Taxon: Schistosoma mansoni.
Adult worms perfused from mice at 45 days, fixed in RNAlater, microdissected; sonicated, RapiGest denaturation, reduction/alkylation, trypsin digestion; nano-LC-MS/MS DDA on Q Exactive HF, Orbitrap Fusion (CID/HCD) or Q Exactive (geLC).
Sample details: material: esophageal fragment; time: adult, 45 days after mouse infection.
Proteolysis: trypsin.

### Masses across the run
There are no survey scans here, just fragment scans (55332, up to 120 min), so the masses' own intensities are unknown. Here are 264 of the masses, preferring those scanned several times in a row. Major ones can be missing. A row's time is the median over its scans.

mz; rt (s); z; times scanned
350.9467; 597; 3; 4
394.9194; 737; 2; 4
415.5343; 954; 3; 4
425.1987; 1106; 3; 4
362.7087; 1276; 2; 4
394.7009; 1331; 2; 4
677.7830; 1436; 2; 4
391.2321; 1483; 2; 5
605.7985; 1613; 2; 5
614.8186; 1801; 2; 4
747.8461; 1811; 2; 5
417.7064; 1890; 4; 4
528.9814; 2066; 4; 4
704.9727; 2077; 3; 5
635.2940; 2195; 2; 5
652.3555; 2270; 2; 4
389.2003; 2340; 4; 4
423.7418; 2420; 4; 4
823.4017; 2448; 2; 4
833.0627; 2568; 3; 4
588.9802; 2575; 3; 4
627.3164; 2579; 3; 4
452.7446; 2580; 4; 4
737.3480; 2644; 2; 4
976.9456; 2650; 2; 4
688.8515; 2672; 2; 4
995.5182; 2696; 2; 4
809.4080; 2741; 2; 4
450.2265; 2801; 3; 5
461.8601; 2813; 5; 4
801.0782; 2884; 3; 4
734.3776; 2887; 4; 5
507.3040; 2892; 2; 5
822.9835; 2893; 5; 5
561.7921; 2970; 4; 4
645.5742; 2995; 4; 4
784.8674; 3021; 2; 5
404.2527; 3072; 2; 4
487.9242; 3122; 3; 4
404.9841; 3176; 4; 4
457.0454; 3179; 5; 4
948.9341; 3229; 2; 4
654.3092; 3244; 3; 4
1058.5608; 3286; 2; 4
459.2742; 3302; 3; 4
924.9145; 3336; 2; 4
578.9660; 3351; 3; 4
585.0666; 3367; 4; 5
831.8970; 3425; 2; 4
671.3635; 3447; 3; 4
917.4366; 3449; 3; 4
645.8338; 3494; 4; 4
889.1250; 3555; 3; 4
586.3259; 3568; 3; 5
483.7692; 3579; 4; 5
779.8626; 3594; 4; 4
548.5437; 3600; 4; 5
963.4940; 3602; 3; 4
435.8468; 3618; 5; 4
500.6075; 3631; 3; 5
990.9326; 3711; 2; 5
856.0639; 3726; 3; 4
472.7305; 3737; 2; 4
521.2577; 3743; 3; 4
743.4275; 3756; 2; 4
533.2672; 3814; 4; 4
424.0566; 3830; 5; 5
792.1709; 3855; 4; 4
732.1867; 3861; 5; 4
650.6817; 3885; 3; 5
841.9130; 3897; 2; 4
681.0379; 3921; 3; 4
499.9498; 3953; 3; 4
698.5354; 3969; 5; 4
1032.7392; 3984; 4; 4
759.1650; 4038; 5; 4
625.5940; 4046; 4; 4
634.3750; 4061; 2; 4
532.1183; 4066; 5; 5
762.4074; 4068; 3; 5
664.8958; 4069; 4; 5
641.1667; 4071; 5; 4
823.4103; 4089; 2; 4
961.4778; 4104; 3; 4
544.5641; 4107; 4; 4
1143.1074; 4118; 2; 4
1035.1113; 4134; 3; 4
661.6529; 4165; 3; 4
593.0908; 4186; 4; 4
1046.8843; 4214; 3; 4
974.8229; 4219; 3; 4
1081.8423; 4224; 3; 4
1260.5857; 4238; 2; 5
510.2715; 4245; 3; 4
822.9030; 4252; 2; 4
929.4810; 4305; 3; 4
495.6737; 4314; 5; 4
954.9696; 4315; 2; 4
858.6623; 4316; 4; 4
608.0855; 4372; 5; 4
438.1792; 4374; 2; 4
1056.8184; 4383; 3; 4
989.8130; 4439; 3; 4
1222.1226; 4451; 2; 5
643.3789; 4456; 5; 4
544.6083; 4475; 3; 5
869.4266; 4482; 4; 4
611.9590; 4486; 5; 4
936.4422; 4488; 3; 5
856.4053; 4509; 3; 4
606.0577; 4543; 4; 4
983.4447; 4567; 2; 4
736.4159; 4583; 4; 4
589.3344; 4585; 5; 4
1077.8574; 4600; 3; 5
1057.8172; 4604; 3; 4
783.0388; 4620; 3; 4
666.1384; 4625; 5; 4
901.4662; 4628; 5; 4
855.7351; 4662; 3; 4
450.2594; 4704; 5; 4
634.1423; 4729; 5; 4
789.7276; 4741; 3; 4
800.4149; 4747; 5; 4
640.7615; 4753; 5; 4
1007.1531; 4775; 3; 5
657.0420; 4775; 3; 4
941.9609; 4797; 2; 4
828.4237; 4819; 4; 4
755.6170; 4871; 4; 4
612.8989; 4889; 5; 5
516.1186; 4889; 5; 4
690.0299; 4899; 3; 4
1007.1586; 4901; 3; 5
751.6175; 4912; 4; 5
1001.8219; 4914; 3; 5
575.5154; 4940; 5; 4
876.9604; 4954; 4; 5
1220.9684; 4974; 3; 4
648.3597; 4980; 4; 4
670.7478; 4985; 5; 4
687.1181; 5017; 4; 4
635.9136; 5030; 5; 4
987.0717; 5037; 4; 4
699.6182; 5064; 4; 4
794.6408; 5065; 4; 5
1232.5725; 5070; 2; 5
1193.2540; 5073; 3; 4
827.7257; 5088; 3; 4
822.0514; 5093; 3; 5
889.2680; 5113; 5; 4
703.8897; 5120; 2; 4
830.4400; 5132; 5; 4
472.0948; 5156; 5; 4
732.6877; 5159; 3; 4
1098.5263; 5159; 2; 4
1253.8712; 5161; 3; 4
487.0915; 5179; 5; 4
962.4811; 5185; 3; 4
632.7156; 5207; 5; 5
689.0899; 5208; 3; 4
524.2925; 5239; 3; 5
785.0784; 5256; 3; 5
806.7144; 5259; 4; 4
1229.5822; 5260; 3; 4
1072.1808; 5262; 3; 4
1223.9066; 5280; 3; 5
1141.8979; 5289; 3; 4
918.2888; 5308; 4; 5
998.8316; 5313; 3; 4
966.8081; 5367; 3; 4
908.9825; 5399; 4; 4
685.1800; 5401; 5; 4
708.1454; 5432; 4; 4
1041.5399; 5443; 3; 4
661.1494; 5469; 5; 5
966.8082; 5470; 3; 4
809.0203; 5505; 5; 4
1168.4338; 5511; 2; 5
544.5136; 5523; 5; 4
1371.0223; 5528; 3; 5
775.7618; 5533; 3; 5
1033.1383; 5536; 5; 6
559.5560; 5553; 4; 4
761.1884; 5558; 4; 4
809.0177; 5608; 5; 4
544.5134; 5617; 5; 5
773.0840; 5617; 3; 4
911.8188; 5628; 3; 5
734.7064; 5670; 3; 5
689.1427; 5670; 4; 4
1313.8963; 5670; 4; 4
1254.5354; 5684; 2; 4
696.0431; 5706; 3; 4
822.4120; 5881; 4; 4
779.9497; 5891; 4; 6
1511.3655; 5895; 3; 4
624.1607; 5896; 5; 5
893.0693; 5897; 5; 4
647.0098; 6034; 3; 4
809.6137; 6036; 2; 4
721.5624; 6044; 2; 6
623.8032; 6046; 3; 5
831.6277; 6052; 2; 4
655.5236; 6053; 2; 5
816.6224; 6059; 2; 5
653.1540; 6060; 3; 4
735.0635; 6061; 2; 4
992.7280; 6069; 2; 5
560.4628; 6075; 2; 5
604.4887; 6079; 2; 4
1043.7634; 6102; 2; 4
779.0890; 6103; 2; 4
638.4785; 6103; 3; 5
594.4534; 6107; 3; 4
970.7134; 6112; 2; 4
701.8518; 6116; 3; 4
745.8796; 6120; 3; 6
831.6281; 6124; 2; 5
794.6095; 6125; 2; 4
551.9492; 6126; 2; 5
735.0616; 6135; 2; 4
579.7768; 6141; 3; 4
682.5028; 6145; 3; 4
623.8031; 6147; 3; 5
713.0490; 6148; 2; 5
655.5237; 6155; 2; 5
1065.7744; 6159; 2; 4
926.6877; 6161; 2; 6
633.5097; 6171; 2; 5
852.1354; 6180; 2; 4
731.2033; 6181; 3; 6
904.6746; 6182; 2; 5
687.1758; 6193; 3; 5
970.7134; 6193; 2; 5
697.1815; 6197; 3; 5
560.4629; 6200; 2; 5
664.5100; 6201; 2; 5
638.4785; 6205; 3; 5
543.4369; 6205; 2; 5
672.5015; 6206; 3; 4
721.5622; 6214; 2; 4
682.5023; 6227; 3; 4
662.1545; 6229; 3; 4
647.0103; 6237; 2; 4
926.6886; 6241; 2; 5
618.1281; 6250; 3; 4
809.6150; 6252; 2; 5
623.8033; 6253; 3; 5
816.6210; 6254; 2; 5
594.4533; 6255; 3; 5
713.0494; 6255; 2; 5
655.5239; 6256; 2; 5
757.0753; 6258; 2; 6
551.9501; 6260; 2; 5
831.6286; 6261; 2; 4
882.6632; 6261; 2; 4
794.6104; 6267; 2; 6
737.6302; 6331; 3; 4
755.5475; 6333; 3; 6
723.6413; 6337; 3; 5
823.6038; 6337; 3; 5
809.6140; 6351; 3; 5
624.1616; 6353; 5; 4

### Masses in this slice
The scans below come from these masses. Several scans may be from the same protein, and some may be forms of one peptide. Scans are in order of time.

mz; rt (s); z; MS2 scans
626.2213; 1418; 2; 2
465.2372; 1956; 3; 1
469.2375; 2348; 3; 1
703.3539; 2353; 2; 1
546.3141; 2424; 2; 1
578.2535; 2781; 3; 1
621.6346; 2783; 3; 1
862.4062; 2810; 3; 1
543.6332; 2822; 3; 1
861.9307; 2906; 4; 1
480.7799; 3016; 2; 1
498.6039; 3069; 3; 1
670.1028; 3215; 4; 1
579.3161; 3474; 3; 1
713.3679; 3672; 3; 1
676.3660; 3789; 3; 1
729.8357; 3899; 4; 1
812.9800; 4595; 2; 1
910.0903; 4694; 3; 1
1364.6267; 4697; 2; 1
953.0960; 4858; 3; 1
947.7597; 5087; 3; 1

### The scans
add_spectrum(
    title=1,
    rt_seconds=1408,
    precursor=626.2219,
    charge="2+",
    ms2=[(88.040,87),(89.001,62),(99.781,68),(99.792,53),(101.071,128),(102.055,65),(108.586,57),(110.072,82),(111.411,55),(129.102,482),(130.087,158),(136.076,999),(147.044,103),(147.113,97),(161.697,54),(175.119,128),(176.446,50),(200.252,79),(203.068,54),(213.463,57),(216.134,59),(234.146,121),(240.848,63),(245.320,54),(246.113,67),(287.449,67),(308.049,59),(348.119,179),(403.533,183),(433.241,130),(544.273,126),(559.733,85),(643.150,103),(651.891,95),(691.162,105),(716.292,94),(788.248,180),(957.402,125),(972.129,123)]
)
Labelled peaks: nothing assigned
Match: unidentified

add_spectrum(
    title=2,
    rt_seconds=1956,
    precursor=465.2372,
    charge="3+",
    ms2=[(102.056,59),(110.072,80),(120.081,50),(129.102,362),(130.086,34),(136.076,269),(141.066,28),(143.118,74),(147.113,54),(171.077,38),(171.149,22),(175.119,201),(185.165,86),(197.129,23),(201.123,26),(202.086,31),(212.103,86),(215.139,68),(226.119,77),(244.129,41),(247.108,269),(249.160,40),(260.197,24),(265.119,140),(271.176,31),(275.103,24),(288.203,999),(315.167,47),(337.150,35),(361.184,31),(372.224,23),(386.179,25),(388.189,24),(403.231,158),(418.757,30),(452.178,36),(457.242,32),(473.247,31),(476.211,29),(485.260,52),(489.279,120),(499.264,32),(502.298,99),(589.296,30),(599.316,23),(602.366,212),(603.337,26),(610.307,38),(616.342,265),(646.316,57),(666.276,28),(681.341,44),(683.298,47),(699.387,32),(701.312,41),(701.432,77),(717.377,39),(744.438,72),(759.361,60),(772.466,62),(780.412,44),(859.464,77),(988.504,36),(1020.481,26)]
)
Labelled peaks: nothing assigned
Match: no confident match

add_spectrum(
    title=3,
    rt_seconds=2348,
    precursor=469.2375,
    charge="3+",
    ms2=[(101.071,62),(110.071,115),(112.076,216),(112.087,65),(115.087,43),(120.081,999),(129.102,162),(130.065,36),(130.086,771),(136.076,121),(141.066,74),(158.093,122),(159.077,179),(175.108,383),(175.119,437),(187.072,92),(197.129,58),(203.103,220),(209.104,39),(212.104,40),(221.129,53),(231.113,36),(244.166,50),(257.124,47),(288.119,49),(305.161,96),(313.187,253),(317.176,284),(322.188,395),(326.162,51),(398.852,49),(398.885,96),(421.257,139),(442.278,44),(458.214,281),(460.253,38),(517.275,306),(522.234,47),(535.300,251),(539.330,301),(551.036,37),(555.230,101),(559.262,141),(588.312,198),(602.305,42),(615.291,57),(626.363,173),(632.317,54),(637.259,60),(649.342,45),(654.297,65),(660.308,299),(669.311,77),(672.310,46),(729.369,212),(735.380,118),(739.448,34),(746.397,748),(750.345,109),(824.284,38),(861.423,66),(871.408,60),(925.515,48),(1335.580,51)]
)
Labelled peaks: y1 (175.119), y2 (322.188), y3 (421.257), y4 (535.300), y5 (649.342), y6 (746.397), y7 (861.423), y9++ (602.305), b2 (203.103), b5 (660.308), b7 (871.408), y1-NH3 (158.093), y2-NH3 (305.161), y5-NH3 (632.317), y6-NH3 (729.369), a2 (175.108), internal PN (212.104), internal WRD (458.214), internal TWRD (559.262), immonium R-NH3 (112.087), immonium F (120.081)
Match: TTWRDPNNVFR [near certain]
Source protein: Thioredoxin domain-containing protein 17 (c5482_g1_i1, A0A146MGD6)

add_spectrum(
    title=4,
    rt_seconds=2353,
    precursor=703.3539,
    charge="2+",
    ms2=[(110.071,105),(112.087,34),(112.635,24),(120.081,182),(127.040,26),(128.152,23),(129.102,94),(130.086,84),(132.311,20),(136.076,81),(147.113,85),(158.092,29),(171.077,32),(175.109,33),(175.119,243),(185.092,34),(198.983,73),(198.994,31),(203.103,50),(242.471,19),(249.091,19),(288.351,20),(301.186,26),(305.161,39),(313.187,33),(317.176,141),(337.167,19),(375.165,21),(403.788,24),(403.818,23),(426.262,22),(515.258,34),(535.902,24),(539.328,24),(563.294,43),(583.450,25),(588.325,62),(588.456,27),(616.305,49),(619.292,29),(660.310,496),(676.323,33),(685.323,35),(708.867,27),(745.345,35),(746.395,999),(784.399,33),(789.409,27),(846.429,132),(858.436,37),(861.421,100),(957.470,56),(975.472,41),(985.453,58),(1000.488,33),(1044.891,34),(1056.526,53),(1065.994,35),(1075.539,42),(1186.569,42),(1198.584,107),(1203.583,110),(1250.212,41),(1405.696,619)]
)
The same neutral mass as scan 3, at another charge and at about the same time. Recurring here: that scan's b2, b5, y1, y6 and y7.
Labelled peaks: y1 (175.119), y6 (746.395), y7 (861.421), b2 (203.103), b5 (660.310), b8 (985.453), y1-NH3 (158.092), y2-NH3 (305.161), y8-NH3 (1000.488), y9-NH3 (1186.569), b2-H2O (185.092), a2 (175.109), prec (1405.696), immonium R-NH3 (112.087), immonium F (120.081)
Match: TTWRDPNNVFR [near certain]
Source protein: Thioredoxin domain-containing protein 17 (c5482_g1_i1, A0A146MGD6)

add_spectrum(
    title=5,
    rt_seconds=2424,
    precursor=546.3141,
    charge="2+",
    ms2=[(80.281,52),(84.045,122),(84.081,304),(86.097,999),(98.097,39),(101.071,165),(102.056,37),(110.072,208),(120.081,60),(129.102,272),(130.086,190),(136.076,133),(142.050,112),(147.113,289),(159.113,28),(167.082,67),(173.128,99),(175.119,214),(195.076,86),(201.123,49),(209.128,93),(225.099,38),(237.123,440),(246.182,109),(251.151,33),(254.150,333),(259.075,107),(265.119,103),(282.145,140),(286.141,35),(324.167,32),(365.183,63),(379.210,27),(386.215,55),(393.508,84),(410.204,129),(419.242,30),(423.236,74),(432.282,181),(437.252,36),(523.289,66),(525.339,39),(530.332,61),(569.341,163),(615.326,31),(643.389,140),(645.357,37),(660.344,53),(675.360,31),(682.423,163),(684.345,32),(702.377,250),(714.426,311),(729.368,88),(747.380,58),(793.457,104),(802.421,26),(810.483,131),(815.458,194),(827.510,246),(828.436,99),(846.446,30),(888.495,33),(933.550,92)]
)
Labelled peaks: y1 (175.119), y5 (643.389), y6 (714.426), y7 (827.510), b2 (265.119), y7-NH3 (810.483), a2 (237.123), immonium Q-NH3 (84.045), immonium L/I (86.097), immonium Q (101.071), immonium Y (136.076)
Match: TYIALQQVR [very likely]
Source protein: Pleckstrin homology domain-containing family A member 8 (A0A3Q0KN17)

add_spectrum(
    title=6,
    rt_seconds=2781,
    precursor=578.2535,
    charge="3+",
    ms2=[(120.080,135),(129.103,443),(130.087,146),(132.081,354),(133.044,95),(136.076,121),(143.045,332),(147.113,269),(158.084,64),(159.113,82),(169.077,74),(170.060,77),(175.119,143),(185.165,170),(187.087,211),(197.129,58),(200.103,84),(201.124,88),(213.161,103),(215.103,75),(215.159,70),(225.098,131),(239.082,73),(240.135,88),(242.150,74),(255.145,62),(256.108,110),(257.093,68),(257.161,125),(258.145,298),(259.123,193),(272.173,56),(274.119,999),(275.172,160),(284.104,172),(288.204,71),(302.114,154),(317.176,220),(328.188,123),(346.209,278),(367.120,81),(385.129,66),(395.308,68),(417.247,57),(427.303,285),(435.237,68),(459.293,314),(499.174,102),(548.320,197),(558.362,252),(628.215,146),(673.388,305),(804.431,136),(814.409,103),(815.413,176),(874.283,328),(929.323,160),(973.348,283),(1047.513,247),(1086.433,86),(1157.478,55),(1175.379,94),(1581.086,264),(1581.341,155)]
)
Labelled peaks: y1 (147.113), y2 (275.172), y3 (346.209), y4 (459.293), y5 (558.362), y6 (673.388), y7 (804.431), y9 (1047.513), b2 (302.114), b7 (929.323), b9 (1175.379), y1-H2O (129.103), y1-NH3 (130.087), y2-H2O (257.161), y2-NH3 (258.145), b2-H2O (284.104), a2 (274.119), internal DVL (328.188), internal C[Carbamidomethyl]SH-H2O (367.120), internal C[Carbamidomethyl]SH (385.129), internal C[Carbamidomethyl]SHN (499.174), immonium C(cam) (133.044)
Match: DWC[Carbamidomethyl]SHNEMDVLAQK [near certain]
Source protein: Putative fad oxidoreductase (A0A3Q0KKL2)

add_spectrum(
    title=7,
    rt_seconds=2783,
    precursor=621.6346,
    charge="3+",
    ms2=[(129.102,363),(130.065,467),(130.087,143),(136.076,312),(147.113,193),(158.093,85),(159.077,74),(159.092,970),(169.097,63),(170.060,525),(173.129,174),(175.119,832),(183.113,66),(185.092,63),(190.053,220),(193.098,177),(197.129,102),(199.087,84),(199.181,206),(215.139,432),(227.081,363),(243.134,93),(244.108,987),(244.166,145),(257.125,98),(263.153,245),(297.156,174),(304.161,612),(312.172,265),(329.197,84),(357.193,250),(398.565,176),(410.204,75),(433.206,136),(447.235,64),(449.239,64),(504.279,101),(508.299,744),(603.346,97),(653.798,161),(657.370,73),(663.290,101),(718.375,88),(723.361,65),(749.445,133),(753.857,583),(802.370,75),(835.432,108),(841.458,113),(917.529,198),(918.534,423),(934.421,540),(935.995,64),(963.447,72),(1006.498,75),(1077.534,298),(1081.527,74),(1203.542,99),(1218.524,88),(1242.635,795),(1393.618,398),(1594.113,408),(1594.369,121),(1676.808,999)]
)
Labelled peaks: y1 (175.119), y2 (304.161), y3 (433.206), y5 (663.290), y6++ (410.204), y7 (934.421), y11++ (653.798), y12 (1393.618), y13++ (753.857), y15 (1676.808), b2 (244.108), b3 (357.193), y1-NH3 (158.093), y6-NH3 (802.370), y10-NH3 (1218.524), a3 (329.197), internal SA (159.077), immonium W (159.092)
Match: WGIISASVDDRTEEER [near certain]
Source protein: Glutamate--cysteine ligase (A0A3Q0KCJ1)

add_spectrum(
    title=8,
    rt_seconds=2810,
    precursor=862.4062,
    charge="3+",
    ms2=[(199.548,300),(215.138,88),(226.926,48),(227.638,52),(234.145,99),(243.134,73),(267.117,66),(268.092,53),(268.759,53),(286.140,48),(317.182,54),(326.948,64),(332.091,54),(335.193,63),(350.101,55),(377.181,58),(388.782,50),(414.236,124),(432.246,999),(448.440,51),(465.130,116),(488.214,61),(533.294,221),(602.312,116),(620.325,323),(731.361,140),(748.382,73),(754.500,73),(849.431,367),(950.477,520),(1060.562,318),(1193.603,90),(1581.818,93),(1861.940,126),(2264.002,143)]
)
Labelled peaks: y2 (234.145), y3 (335.193), y4 (432.246), y5 (533.294), y6 (620.325), y7 (748.382), y8 (849.431), y9 (950.477), b3 (350.101), b4 (465.130), y3-H2O (317.182), y4-H2O (414.236), y6-H2O (602.312), y7-NH3 (731.361), b3-H2O (332.091), internal LT (215.138), internal LE (243.134), internal STP (286.140)
Match: DSM[Oxidation]DLDVKDTSGLELTTQSTPTSK [very likely]
Source protein: peptidylglycine monooxygenase (Q86QQ6)

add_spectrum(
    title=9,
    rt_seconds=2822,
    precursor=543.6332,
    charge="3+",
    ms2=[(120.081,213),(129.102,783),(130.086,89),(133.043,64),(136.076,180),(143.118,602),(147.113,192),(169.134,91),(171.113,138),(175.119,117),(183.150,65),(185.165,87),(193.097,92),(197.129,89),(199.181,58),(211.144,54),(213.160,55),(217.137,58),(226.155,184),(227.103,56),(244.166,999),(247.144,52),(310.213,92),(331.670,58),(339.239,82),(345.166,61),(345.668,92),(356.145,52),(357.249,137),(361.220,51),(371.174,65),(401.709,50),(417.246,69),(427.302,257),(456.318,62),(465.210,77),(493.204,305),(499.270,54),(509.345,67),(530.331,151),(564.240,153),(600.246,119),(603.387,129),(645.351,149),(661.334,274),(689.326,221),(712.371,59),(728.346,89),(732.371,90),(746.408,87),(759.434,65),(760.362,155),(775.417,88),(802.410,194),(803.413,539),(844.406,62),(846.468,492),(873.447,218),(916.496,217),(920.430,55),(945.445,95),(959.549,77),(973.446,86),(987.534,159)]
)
Labelled peaks: y1 (147.113), y2 (244.166), y3 (357.249), y4 (456.318), y5 (603.387), y7 (846.468), b2 (171.113), b5 (509.345), y1-H2O (129.102), y1-NH3 (130.086), y2-H2O (226.155), y3-H2O (339.239), a2 (143.118), internal VIP (310.213), internal PLC[Carbamidomethyl] (371.174), internal KPLC[Carbamidomethyl] (499.270), internal PLC[Carbamidomethyl]ND (600.246), immonium F (120.081), immonium C(cam) (133.043)
Match: GIKPLC[Carbamidomethyl]NDQFVIPK [near certain]
Source protein: Glutamate--cysteine ligase (A0A3Q0KCJ1)

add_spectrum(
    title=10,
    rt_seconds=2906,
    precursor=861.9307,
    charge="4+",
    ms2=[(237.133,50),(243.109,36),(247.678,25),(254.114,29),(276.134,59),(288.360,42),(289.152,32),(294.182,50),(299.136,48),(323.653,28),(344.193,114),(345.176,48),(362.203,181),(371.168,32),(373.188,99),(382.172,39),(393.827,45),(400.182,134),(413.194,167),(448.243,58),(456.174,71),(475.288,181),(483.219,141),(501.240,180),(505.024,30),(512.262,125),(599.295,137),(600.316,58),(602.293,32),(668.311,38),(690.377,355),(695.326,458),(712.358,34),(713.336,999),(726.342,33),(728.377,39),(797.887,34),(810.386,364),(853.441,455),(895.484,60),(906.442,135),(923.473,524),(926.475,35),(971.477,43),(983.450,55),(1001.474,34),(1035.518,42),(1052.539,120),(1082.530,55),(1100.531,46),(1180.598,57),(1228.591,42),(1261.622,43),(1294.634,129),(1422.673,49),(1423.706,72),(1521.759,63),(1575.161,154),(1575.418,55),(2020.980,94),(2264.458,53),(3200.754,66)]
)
Labelled peaks: nothing assigned
Match: no confident match

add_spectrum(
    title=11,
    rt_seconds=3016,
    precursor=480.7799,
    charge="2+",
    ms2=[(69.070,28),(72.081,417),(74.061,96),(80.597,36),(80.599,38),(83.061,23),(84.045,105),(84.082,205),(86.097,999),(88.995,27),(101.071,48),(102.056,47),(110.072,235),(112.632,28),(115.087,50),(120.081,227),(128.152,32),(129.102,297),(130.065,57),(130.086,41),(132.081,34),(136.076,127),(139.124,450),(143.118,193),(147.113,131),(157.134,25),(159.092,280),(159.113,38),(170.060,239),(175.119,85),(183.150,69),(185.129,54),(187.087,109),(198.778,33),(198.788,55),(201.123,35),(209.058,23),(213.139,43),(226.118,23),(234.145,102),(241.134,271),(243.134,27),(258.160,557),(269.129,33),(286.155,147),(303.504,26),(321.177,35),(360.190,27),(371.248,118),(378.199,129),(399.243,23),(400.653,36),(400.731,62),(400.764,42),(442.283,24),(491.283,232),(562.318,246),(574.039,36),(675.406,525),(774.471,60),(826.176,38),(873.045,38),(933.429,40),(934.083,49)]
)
Labelled peaks: y1 (147.113), y2 (234.145), y3 (321.177), y4 (378.199), y5 (491.283), y6 (562.318), y7 (675.406), y8 (774.471), b2 (286.155), b3 (399.243), y1-H2O (129.102), y1-NH3 (130.086), y4-H2O (360.190), a2 (258.160), a3 (371.248), internal IA-CO (157.134), internal IA (185.129), immonium V (72.081), immonium K-NH3 (84.082), immonium L/I (86.097), immonium W (159.092)
Match: WVIALGSSK [near certain]
Source protein: Pleckstrin homology domain-containing family A member 8 (A0A3Q0KN17)

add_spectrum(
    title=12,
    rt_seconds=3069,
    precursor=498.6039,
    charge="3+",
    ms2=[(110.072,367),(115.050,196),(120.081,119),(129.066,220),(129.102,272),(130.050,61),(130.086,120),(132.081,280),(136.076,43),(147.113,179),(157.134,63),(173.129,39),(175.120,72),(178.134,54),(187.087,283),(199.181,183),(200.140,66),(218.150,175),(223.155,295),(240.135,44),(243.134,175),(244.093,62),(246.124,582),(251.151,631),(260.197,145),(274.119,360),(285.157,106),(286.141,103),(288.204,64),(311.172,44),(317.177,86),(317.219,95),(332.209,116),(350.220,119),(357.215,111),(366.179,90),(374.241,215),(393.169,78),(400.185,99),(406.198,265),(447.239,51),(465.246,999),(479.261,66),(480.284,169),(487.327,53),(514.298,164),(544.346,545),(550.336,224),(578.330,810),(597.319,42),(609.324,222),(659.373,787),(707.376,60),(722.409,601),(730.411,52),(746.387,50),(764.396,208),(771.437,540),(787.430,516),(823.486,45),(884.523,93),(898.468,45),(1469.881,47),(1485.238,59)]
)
Labelled peaks: y1 (147.113), y2 (260.197), y3 (374.241), y4 (487.327), y5 (544.346), y6 (659.373), y7 (730.411), y8 (787.430), b2 (251.151), b3 (350.220), b4 (465.246), b5 (578.330), b6 (707.376), b7 (764.396), y1-H2O (129.102), y1-NH3 (130.086), y3-NH3 (357.215), y9-H2O (898.468), b3-H2O (332.209), b4-H2O (447.239), b7-H2O (746.387), a2 (223.155), a5 (550.336), internal GA (129.066), internal LE (243.134), internal GAD (244.093), internal GLN (285.157), internal DGL (286.141), internal DGLN (400.185), immonium H (110.072)
Match: HLVDLEGADGLNLK [near certain]
Source protein: Uncharacterized protein (A0A5K4FB47)

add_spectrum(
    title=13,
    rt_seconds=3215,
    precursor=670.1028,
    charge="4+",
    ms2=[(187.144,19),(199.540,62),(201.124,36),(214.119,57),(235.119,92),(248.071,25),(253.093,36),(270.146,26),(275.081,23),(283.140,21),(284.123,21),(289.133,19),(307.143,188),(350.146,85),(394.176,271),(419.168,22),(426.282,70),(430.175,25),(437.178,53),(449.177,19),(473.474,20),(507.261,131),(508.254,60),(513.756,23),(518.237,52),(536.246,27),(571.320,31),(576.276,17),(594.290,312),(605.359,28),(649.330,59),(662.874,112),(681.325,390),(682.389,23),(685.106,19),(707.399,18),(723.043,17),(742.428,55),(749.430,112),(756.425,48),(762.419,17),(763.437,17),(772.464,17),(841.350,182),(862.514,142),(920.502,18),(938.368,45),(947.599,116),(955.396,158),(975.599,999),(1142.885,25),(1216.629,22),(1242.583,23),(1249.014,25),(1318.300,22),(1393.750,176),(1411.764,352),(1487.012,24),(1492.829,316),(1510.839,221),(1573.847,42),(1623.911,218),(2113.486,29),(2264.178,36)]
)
Labelled peaks: y2 (307.143), y3 (394.176), y4 (507.261), y5 (594.290), y6 (681.325), y7 (841.350), y8 (955.396), b4 (426.282), b7 (749.430), b8 (862.514), b9 (975.599), b11++ (605.359), b12++ (662.874), b13 (1411.764), b14 (1510.839), b15 (1623.911), y5-H2O (576.276), y5-NH3++ (289.133), y8-NH3 (938.368), b13-H2O (1393.750), b14-H2O (1492.829), a9 (947.599), internal SL (201.124), internal VN (214.119), internal PH (235.119), internal C[Carbamidomethyl]S (248.071), internal HD (253.093), internal NC[Carbamidomethyl] (275.081), internal PHD (350.146), internal PHDS (437.178), internal PHDSV (536.246), internal PHDSVI (649.330)
Match: GVIRPPELLPHDSVIVNC[Carbamidomethyl]SSLSC[Carbamidomethyl]K [near certain]
Source protein: Glutamate--cysteine ligase (A0A3Q0KCJ1)

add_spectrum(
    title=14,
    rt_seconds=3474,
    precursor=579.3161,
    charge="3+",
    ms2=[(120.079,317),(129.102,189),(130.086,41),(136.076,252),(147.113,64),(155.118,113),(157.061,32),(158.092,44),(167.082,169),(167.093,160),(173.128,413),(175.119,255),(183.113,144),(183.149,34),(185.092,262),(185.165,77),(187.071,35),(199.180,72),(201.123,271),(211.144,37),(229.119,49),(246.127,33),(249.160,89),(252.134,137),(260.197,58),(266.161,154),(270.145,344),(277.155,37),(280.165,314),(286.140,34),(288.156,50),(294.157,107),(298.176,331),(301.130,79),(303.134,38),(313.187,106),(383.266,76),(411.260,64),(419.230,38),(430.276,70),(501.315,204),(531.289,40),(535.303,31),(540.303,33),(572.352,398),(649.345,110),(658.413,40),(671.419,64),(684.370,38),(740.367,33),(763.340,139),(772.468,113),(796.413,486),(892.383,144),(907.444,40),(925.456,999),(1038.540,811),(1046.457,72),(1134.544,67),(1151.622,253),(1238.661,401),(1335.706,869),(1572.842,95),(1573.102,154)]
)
Labelled peaks: y1 (175.119), y4 (535.303), y5 (649.345), y6 (796.413), y7 (925.456), y8 (1038.540), y9 (1151.622), y10 (1238.661), y11 (1335.706), b2 (201.123), b3 (288.156), y1-NH3 (158.092), y7-H2O (907.444), b2-H2O (183.113), b3-H2O (270.145), a2 (173.128), internal PS-H2O (167.082), internal IP-CO (183.149), internal PS (185.092), internal IP (211.144), internal SIP-H2O (280.165), internal SIP (298.176), internal IPSL (411.260), internal PSLIE (540.303), immonium F (120.079)
Match: ISSIPSLIEFNTMKR [very likely]
Source protein: Thioredoxin domain-containing protein 17 (c5482_g1_i1, A0A146MGD6)

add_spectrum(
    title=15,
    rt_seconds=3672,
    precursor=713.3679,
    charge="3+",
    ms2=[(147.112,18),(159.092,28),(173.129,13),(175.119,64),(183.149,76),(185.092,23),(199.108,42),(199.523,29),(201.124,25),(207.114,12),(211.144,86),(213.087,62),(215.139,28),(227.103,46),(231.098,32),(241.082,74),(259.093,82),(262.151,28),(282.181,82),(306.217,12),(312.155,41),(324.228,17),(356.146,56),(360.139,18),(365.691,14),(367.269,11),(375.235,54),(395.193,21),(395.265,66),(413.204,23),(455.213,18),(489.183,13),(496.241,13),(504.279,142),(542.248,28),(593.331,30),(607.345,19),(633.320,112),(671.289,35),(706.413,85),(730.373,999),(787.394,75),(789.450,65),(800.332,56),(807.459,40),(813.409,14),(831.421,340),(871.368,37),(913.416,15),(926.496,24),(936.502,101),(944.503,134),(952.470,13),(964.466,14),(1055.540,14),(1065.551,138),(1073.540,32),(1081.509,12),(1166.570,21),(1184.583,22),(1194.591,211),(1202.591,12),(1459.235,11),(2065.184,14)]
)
Labelled peaks: y1 (175.119), y2 (262.151), y3 (375.235), y4 (504.279), y5 (633.320), y6 (730.373), y6++ (365.691), y7 (831.421), y8 (944.503), y9 (1073.540), y10 (1202.591), b2 (211.144), b3 (324.228), b4 (395.265), b6 (607.345), b7 (706.413), b8 (807.459), b9 (936.502), b10 (1065.551), b11 (1194.591), y7-H2O (813.409), y8-H2O (926.496), y9-H2O (1055.540), y10-H2O (1184.583), b3-H2O (306.217), b8-H2O (789.450), a2 (183.149), a4 (367.269), internal VT-CO (173.129), internal PD-CO (185.092), internal TP (199.108), internal VT (201.124), internal PD (213.087), internal LT (215.139), internal PE (227.103), internal TE (231.098), internal EE-H2O (241.082), internal EE (259.093), internal PIA (282.181), internal PDV (312.155), internal PEE (356.146), internal TEE (360.139), internal PDVT (413.204), internal TEEE (489.183), internal PDVTE (542.248), internal PIAPDV (593.331), internal PDVTEE (671.289)
Match: LPIAPDVTEEELTPEEISR [near certain]
Source protein: Uncharacterized protein (A0A5K4FB47)

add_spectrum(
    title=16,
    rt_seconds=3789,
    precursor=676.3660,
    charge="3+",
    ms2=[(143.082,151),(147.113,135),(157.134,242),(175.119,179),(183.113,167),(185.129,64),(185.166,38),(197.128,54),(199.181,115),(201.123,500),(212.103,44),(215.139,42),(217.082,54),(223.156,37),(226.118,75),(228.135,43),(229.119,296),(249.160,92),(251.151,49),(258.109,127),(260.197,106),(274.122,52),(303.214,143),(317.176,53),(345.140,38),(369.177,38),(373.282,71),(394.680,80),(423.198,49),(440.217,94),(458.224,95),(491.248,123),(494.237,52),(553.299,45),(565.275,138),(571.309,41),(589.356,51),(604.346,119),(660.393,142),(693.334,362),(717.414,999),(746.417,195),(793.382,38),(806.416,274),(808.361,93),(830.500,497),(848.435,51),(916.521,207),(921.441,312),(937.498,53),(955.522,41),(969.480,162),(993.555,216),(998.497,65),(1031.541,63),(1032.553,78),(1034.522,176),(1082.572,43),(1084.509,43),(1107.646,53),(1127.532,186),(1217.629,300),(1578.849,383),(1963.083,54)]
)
Labelled peaks: y1 (147.113), y2 (260.197), y3 (373.282), y5 (589.356), y6 (660.393), y7 (717.414), y8 (830.500), y9 (993.555), b2 (229.119), b8 (793.382), b9 (921.441), b10 (1034.522), a2 (201.123), internal GASE (345.140), internal PSTH (423.198), internal PSTHA (494.237), internal PSTHAA (565.275)
Match: IDPSTHAAQLYLGASELLK [near certain]
Source protein: Glutamate--cysteine ligase (A0A3Q0KCJ1)

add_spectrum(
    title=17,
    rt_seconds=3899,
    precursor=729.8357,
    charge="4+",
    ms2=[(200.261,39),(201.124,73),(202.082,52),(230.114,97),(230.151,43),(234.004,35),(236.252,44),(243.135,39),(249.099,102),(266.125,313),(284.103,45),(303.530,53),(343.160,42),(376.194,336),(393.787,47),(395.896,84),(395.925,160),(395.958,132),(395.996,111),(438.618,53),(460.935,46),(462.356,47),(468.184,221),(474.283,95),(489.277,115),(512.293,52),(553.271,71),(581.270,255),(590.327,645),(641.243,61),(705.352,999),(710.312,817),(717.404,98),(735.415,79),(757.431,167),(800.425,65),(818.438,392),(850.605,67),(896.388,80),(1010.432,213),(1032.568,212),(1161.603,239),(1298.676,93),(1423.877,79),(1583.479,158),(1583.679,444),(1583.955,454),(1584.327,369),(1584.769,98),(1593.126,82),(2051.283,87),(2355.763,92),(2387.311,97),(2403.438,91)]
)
Labelled peaks: y3 (376.194), y4 (489.277), y5 (590.327), y6 (705.352), y7 (818.438), y9 (1032.568), y10 (1161.603), y11 (1298.676), b2 (266.125), b4 (468.184), b5 (581.270), b6 (710.312), b7 (896.388), b8 (1010.432), y7-H2O (800.425), b2-NH3 (249.099), a5 (553.271), internal LS (201.124), internal SN (202.082), internal IE (243.135)
Match: HQSDIEWNFSNMEHETIIDTLSNR [near certain]
Source protein: Uncharacterized protein (A0A5K4FB47)

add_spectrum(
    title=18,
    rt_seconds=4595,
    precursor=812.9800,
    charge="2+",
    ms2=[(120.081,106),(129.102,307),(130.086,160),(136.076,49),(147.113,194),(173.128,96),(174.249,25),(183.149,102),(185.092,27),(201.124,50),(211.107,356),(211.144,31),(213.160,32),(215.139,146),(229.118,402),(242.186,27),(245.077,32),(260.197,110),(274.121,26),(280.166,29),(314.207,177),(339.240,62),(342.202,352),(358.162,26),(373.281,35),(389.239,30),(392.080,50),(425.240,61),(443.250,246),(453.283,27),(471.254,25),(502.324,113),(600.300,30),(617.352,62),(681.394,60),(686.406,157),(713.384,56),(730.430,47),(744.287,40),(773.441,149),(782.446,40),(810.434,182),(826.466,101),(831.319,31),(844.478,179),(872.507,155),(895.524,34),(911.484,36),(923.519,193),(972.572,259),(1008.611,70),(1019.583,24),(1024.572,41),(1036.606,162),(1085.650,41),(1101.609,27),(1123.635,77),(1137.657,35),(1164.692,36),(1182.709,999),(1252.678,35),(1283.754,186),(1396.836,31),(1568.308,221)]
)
Labelled peaks: y1 (147.113), y2 (260.197), y3 (373.281), y4 (502.324), y5 (617.352), y6 (730.430), y7 (844.478), y8 (972.572), y9 (1085.650), y10 (1182.709), y11 (1283.754), y12 (1396.836), b2 (229.118), b3 (342.202), b4 (443.250), b8 (895.524), b9 (1008.611), b10 (1123.635), b11 (1252.678), y1-H2O (129.102), y1-NH3 (130.086), y2-H2O (242.186), y7-H2O (826.466), y10-H2O (1164.692), b2-H2O (211.107), b4-H2O (425.240), a2 (201.124), a3 (314.207), internal PI-CO (183.149), internal PI (211.144), internal VL (213.160), internal LT (215.139), internal DE (245.077), internal PIK (339.240), internal IDE (358.162), internal PIKN (453.283), internal KNID (471.254), internal PIKNID (681.394)
Match: [Acetyl]-SVLTPIKNIDELLK [near certain]
Source protein: Thioredoxin domain-containing protein 17 (c5482_g1_i1, A0A146MGD6)
Probable co-eluting peptide: FSIC[Carbamidomethyl]ISPGVMDEDIVSPSLLEK, charge 3, m/z 812.74; its peaks: y3 (389.239), y6 (686.406), y7 (773.441), y8 (872.507)

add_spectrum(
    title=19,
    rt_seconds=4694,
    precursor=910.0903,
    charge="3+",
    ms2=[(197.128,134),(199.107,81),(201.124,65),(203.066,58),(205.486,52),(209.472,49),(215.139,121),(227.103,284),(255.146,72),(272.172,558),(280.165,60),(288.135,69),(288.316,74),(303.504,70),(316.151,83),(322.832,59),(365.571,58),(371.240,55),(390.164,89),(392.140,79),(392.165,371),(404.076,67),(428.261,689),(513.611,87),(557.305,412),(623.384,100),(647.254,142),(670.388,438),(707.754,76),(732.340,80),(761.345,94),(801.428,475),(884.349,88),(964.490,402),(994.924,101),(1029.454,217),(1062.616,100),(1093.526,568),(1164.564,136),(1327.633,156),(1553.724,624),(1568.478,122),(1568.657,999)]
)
Labelled peaks: y2 (272.172), y3 (371.240), y4 (428.261), y5 (557.305), y6 (670.388), y7 (801.428), y8 (964.490), y9 (1093.526), y10 (1164.564), y11 (1327.633), y13 (1553.724), b2 (203.066), b3 (316.151), b6 (647.254), y2-NH3 (255.146), b9-H2O (1029.454), internal VP (197.128), internal PE-CO (199.107), internal IS (201.124), internal IT (215.139), internal PE (227.103), internal TW (288.135), internal PEY (390.164)
Match: SDISDEITWQPEYAEYMIEGVPR [near certain]
Source protein: Glutamate--cysteine ligase (A0A3Q0KCJ1)

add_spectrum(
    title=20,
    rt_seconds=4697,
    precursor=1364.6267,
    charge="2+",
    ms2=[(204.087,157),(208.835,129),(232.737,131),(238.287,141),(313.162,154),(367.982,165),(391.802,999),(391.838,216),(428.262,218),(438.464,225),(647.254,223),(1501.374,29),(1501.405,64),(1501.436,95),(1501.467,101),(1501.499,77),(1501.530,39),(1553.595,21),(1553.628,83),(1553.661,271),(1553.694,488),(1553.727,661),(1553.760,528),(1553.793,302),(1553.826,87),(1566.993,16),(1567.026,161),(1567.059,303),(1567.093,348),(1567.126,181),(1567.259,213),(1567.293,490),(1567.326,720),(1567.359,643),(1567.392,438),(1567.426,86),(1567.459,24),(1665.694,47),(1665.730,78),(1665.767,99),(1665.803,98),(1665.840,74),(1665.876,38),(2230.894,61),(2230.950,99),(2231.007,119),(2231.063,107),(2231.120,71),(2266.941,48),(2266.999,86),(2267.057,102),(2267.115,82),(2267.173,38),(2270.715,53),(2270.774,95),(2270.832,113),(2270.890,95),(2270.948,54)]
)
Same neutral mass as scan 19, in a different charge state and at about the same time. Shared peaks include that scan's b6, y4 and y13.
Labelled peaks: y4 (428.262), y13 (1553.727), b6 (647.254)
Match: SDISDEITWQPEYAEYMIEGVPR [toss-up]
Source protein: Glutamate--cysteine ligase (A0A3Q0KCJ1), if the peptide is right

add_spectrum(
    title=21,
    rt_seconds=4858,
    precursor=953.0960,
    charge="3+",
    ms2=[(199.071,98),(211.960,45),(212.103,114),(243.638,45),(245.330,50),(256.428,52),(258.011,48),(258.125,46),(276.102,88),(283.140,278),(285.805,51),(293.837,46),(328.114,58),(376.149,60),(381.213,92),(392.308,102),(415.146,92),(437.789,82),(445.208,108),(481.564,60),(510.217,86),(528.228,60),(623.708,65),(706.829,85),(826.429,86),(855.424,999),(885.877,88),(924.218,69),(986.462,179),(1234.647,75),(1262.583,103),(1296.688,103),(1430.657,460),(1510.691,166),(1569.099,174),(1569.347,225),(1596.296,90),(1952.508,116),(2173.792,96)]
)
Labelled peaks: y3 (381.213), y7 (855.424), y8 (986.462), y10 (1262.583), y12 (1430.657), y12-H2O++ (706.829), b2-H2O (199.071), b3-H2O (328.114), b4-H2O (415.146), b5-H2O (528.228), internal WA (258.125), internal AM[Oxidation]G (276.102), internal PYD (376.149), internal PAFE (445.208)
Match: ESESIVYSWAM[Oxidation]GAPAFEMPYDVSFK [toss-up]
Source protein: peptidylglycine monooxygenase (Q86QQ6), if the peptide is right

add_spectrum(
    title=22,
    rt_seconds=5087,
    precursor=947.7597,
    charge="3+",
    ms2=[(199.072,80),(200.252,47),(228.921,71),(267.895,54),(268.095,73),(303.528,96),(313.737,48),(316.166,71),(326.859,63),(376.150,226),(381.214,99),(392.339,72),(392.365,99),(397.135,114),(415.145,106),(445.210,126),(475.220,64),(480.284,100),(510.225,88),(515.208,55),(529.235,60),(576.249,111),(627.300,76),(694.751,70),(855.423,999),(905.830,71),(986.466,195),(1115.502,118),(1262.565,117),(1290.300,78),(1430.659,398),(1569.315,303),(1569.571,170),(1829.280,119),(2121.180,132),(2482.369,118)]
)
Labelled peaks: y3 (381.214), y4 (480.284), y7 (855.423), y8 (986.466), y9 (1115.502), y10 (1262.565), y12 (1430.659), b2-H2O (199.072), b4-H2O (415.145), b6-H2O (627.300), internal PAF (316.166), internal PYD (376.150), internal PAFE (445.210), internal PYDV (475.220), internal PAFEM (576.249)
Match: ESESIVYSWAMGAPAFEMPYDVSFK [very likely]
Source protein: peptidylglycine monooxygenase (Q86QQ6)

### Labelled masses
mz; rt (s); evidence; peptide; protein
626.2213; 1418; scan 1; unlabelled; -
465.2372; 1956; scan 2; unlabelled; -
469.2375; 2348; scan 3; TTWRDPNNVFR; Thioredoxin domain-containing protein 17 (A0A146MGD6)
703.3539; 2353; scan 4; TTWRDPNNVFR; Thioredoxin domain-containing protein 17 (A0A146MGD6)
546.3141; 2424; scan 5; TYIALQQVR; Pleckstrin homology domain-containing family A member 8 (A0A3Q0KN17)
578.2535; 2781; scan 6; DWC[Carbamidomethyl]SHNEMDVLAQK; Putative fad oxidoreductase (A0A3Q0KKL2)
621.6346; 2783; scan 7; WGIISASVDDRTEEER; Glutamate--cysteine ligase (A0A3Q0KCJ1)
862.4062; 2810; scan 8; DSM[Oxidation]DLDVKDTSGLELTTQSTPTSK; peptidylglycine monooxygenase (Q86QQ6)
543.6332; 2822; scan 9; GIKPLC[Carbamidomethyl]NDQFVIPK; Glutamate--cysteine ligase (A0A3Q0KCJ1)
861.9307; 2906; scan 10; unlabelled; -
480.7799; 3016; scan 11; WVIALGSSK; Pleckstrin homology domain-containing family A member 8 (A0A3Q0KN17)
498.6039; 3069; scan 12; HLVDLEGADGLNLK; Uncharacterized protein (A0A5K4FB47)
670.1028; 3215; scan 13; GVIRPPELLPHDSVIVNC[Carbamidomethyl]SSLSC[Carbamidomethyl]K; Glutamate--cysteine ligase (A0A3Q0KCJ1)
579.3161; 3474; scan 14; ISSIPSLIEFNTMKR; Thioredoxin domain-containing protein 17 (A0A146MGD6)
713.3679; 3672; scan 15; LPIAPDVTEEELTPEEISR; Uncharacterized protein (A0A5K4FB47)
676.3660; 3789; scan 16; IDPSTHAAQLYLGASELLK; Glutamate--cysteine ligase (A0A3Q0KCJ1)
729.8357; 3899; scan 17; HQSDIEWNFSNMEHETIIDTLSNR; Uncharacterized protein (A0A5K4FB47)
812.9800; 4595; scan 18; [Acetyl]-SVLTPIKNIDELLK; Thioredoxin domain-containing protein 17 (A0A146MGD6)
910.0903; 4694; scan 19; SDISDEITWQPEYAEYMIEGVPR; Glutamate--cysteine ligase (A0A3Q0KCJ1)
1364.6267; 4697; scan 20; SDISDEITWQPEYAEYMIEGVPR (uncertain); Glutamate--cysteine ligase (A0A3Q0KCJ1), if the peptide is right
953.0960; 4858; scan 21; ESESIVYSWAM[Oxidation]GAPAFEMPYDVSFK (uncertain); peptidylglycine monooxygenase (Q86QQ6), if the peptide is right
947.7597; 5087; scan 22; ESESIVYSWAMGAPAFEMPYDVSFK; peptidylglycine monooxygenase (Q86QQ6)

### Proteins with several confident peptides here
- Scans 3, 4, 14 and 18: 3 peptides of Thioredoxin domain-containing protein 17 (c5482_g1_i1, A0A146MGD6). These scans cover residues 2-15, 73-83 and 90-104 of its 122 residues.
- Scans 5 and 11: 2 peptides of Pleckstrin homology domain-containing family A member 8 (A0A3Q0KN17). These scans cover residues 83-91 and 324-332 of its 587 residues.
- Scans 7, 9, 13, 16 and 19: 5 peptides of Glutamate--cysteine ligase (A0A3Q0KCJ1). These scans cover residues 58-76, 83-105, 297-326 and 650-673 of its 696 residues. Scan 20 may belong here too.
- Scans 8 and 22: 2 peptides of peptidylglycine monooxygenase (Q86QQ6). These scans cover residues 99-123 and 141-164 of its 350 residues. Scan 21 may belong here too.
- Scans 12, 15 and 17: 3 peptides of Uncharacterized protein (A0A5K4FB47). These scans cover residues 60-78, 87-100 and 173-196 of its 236 residues.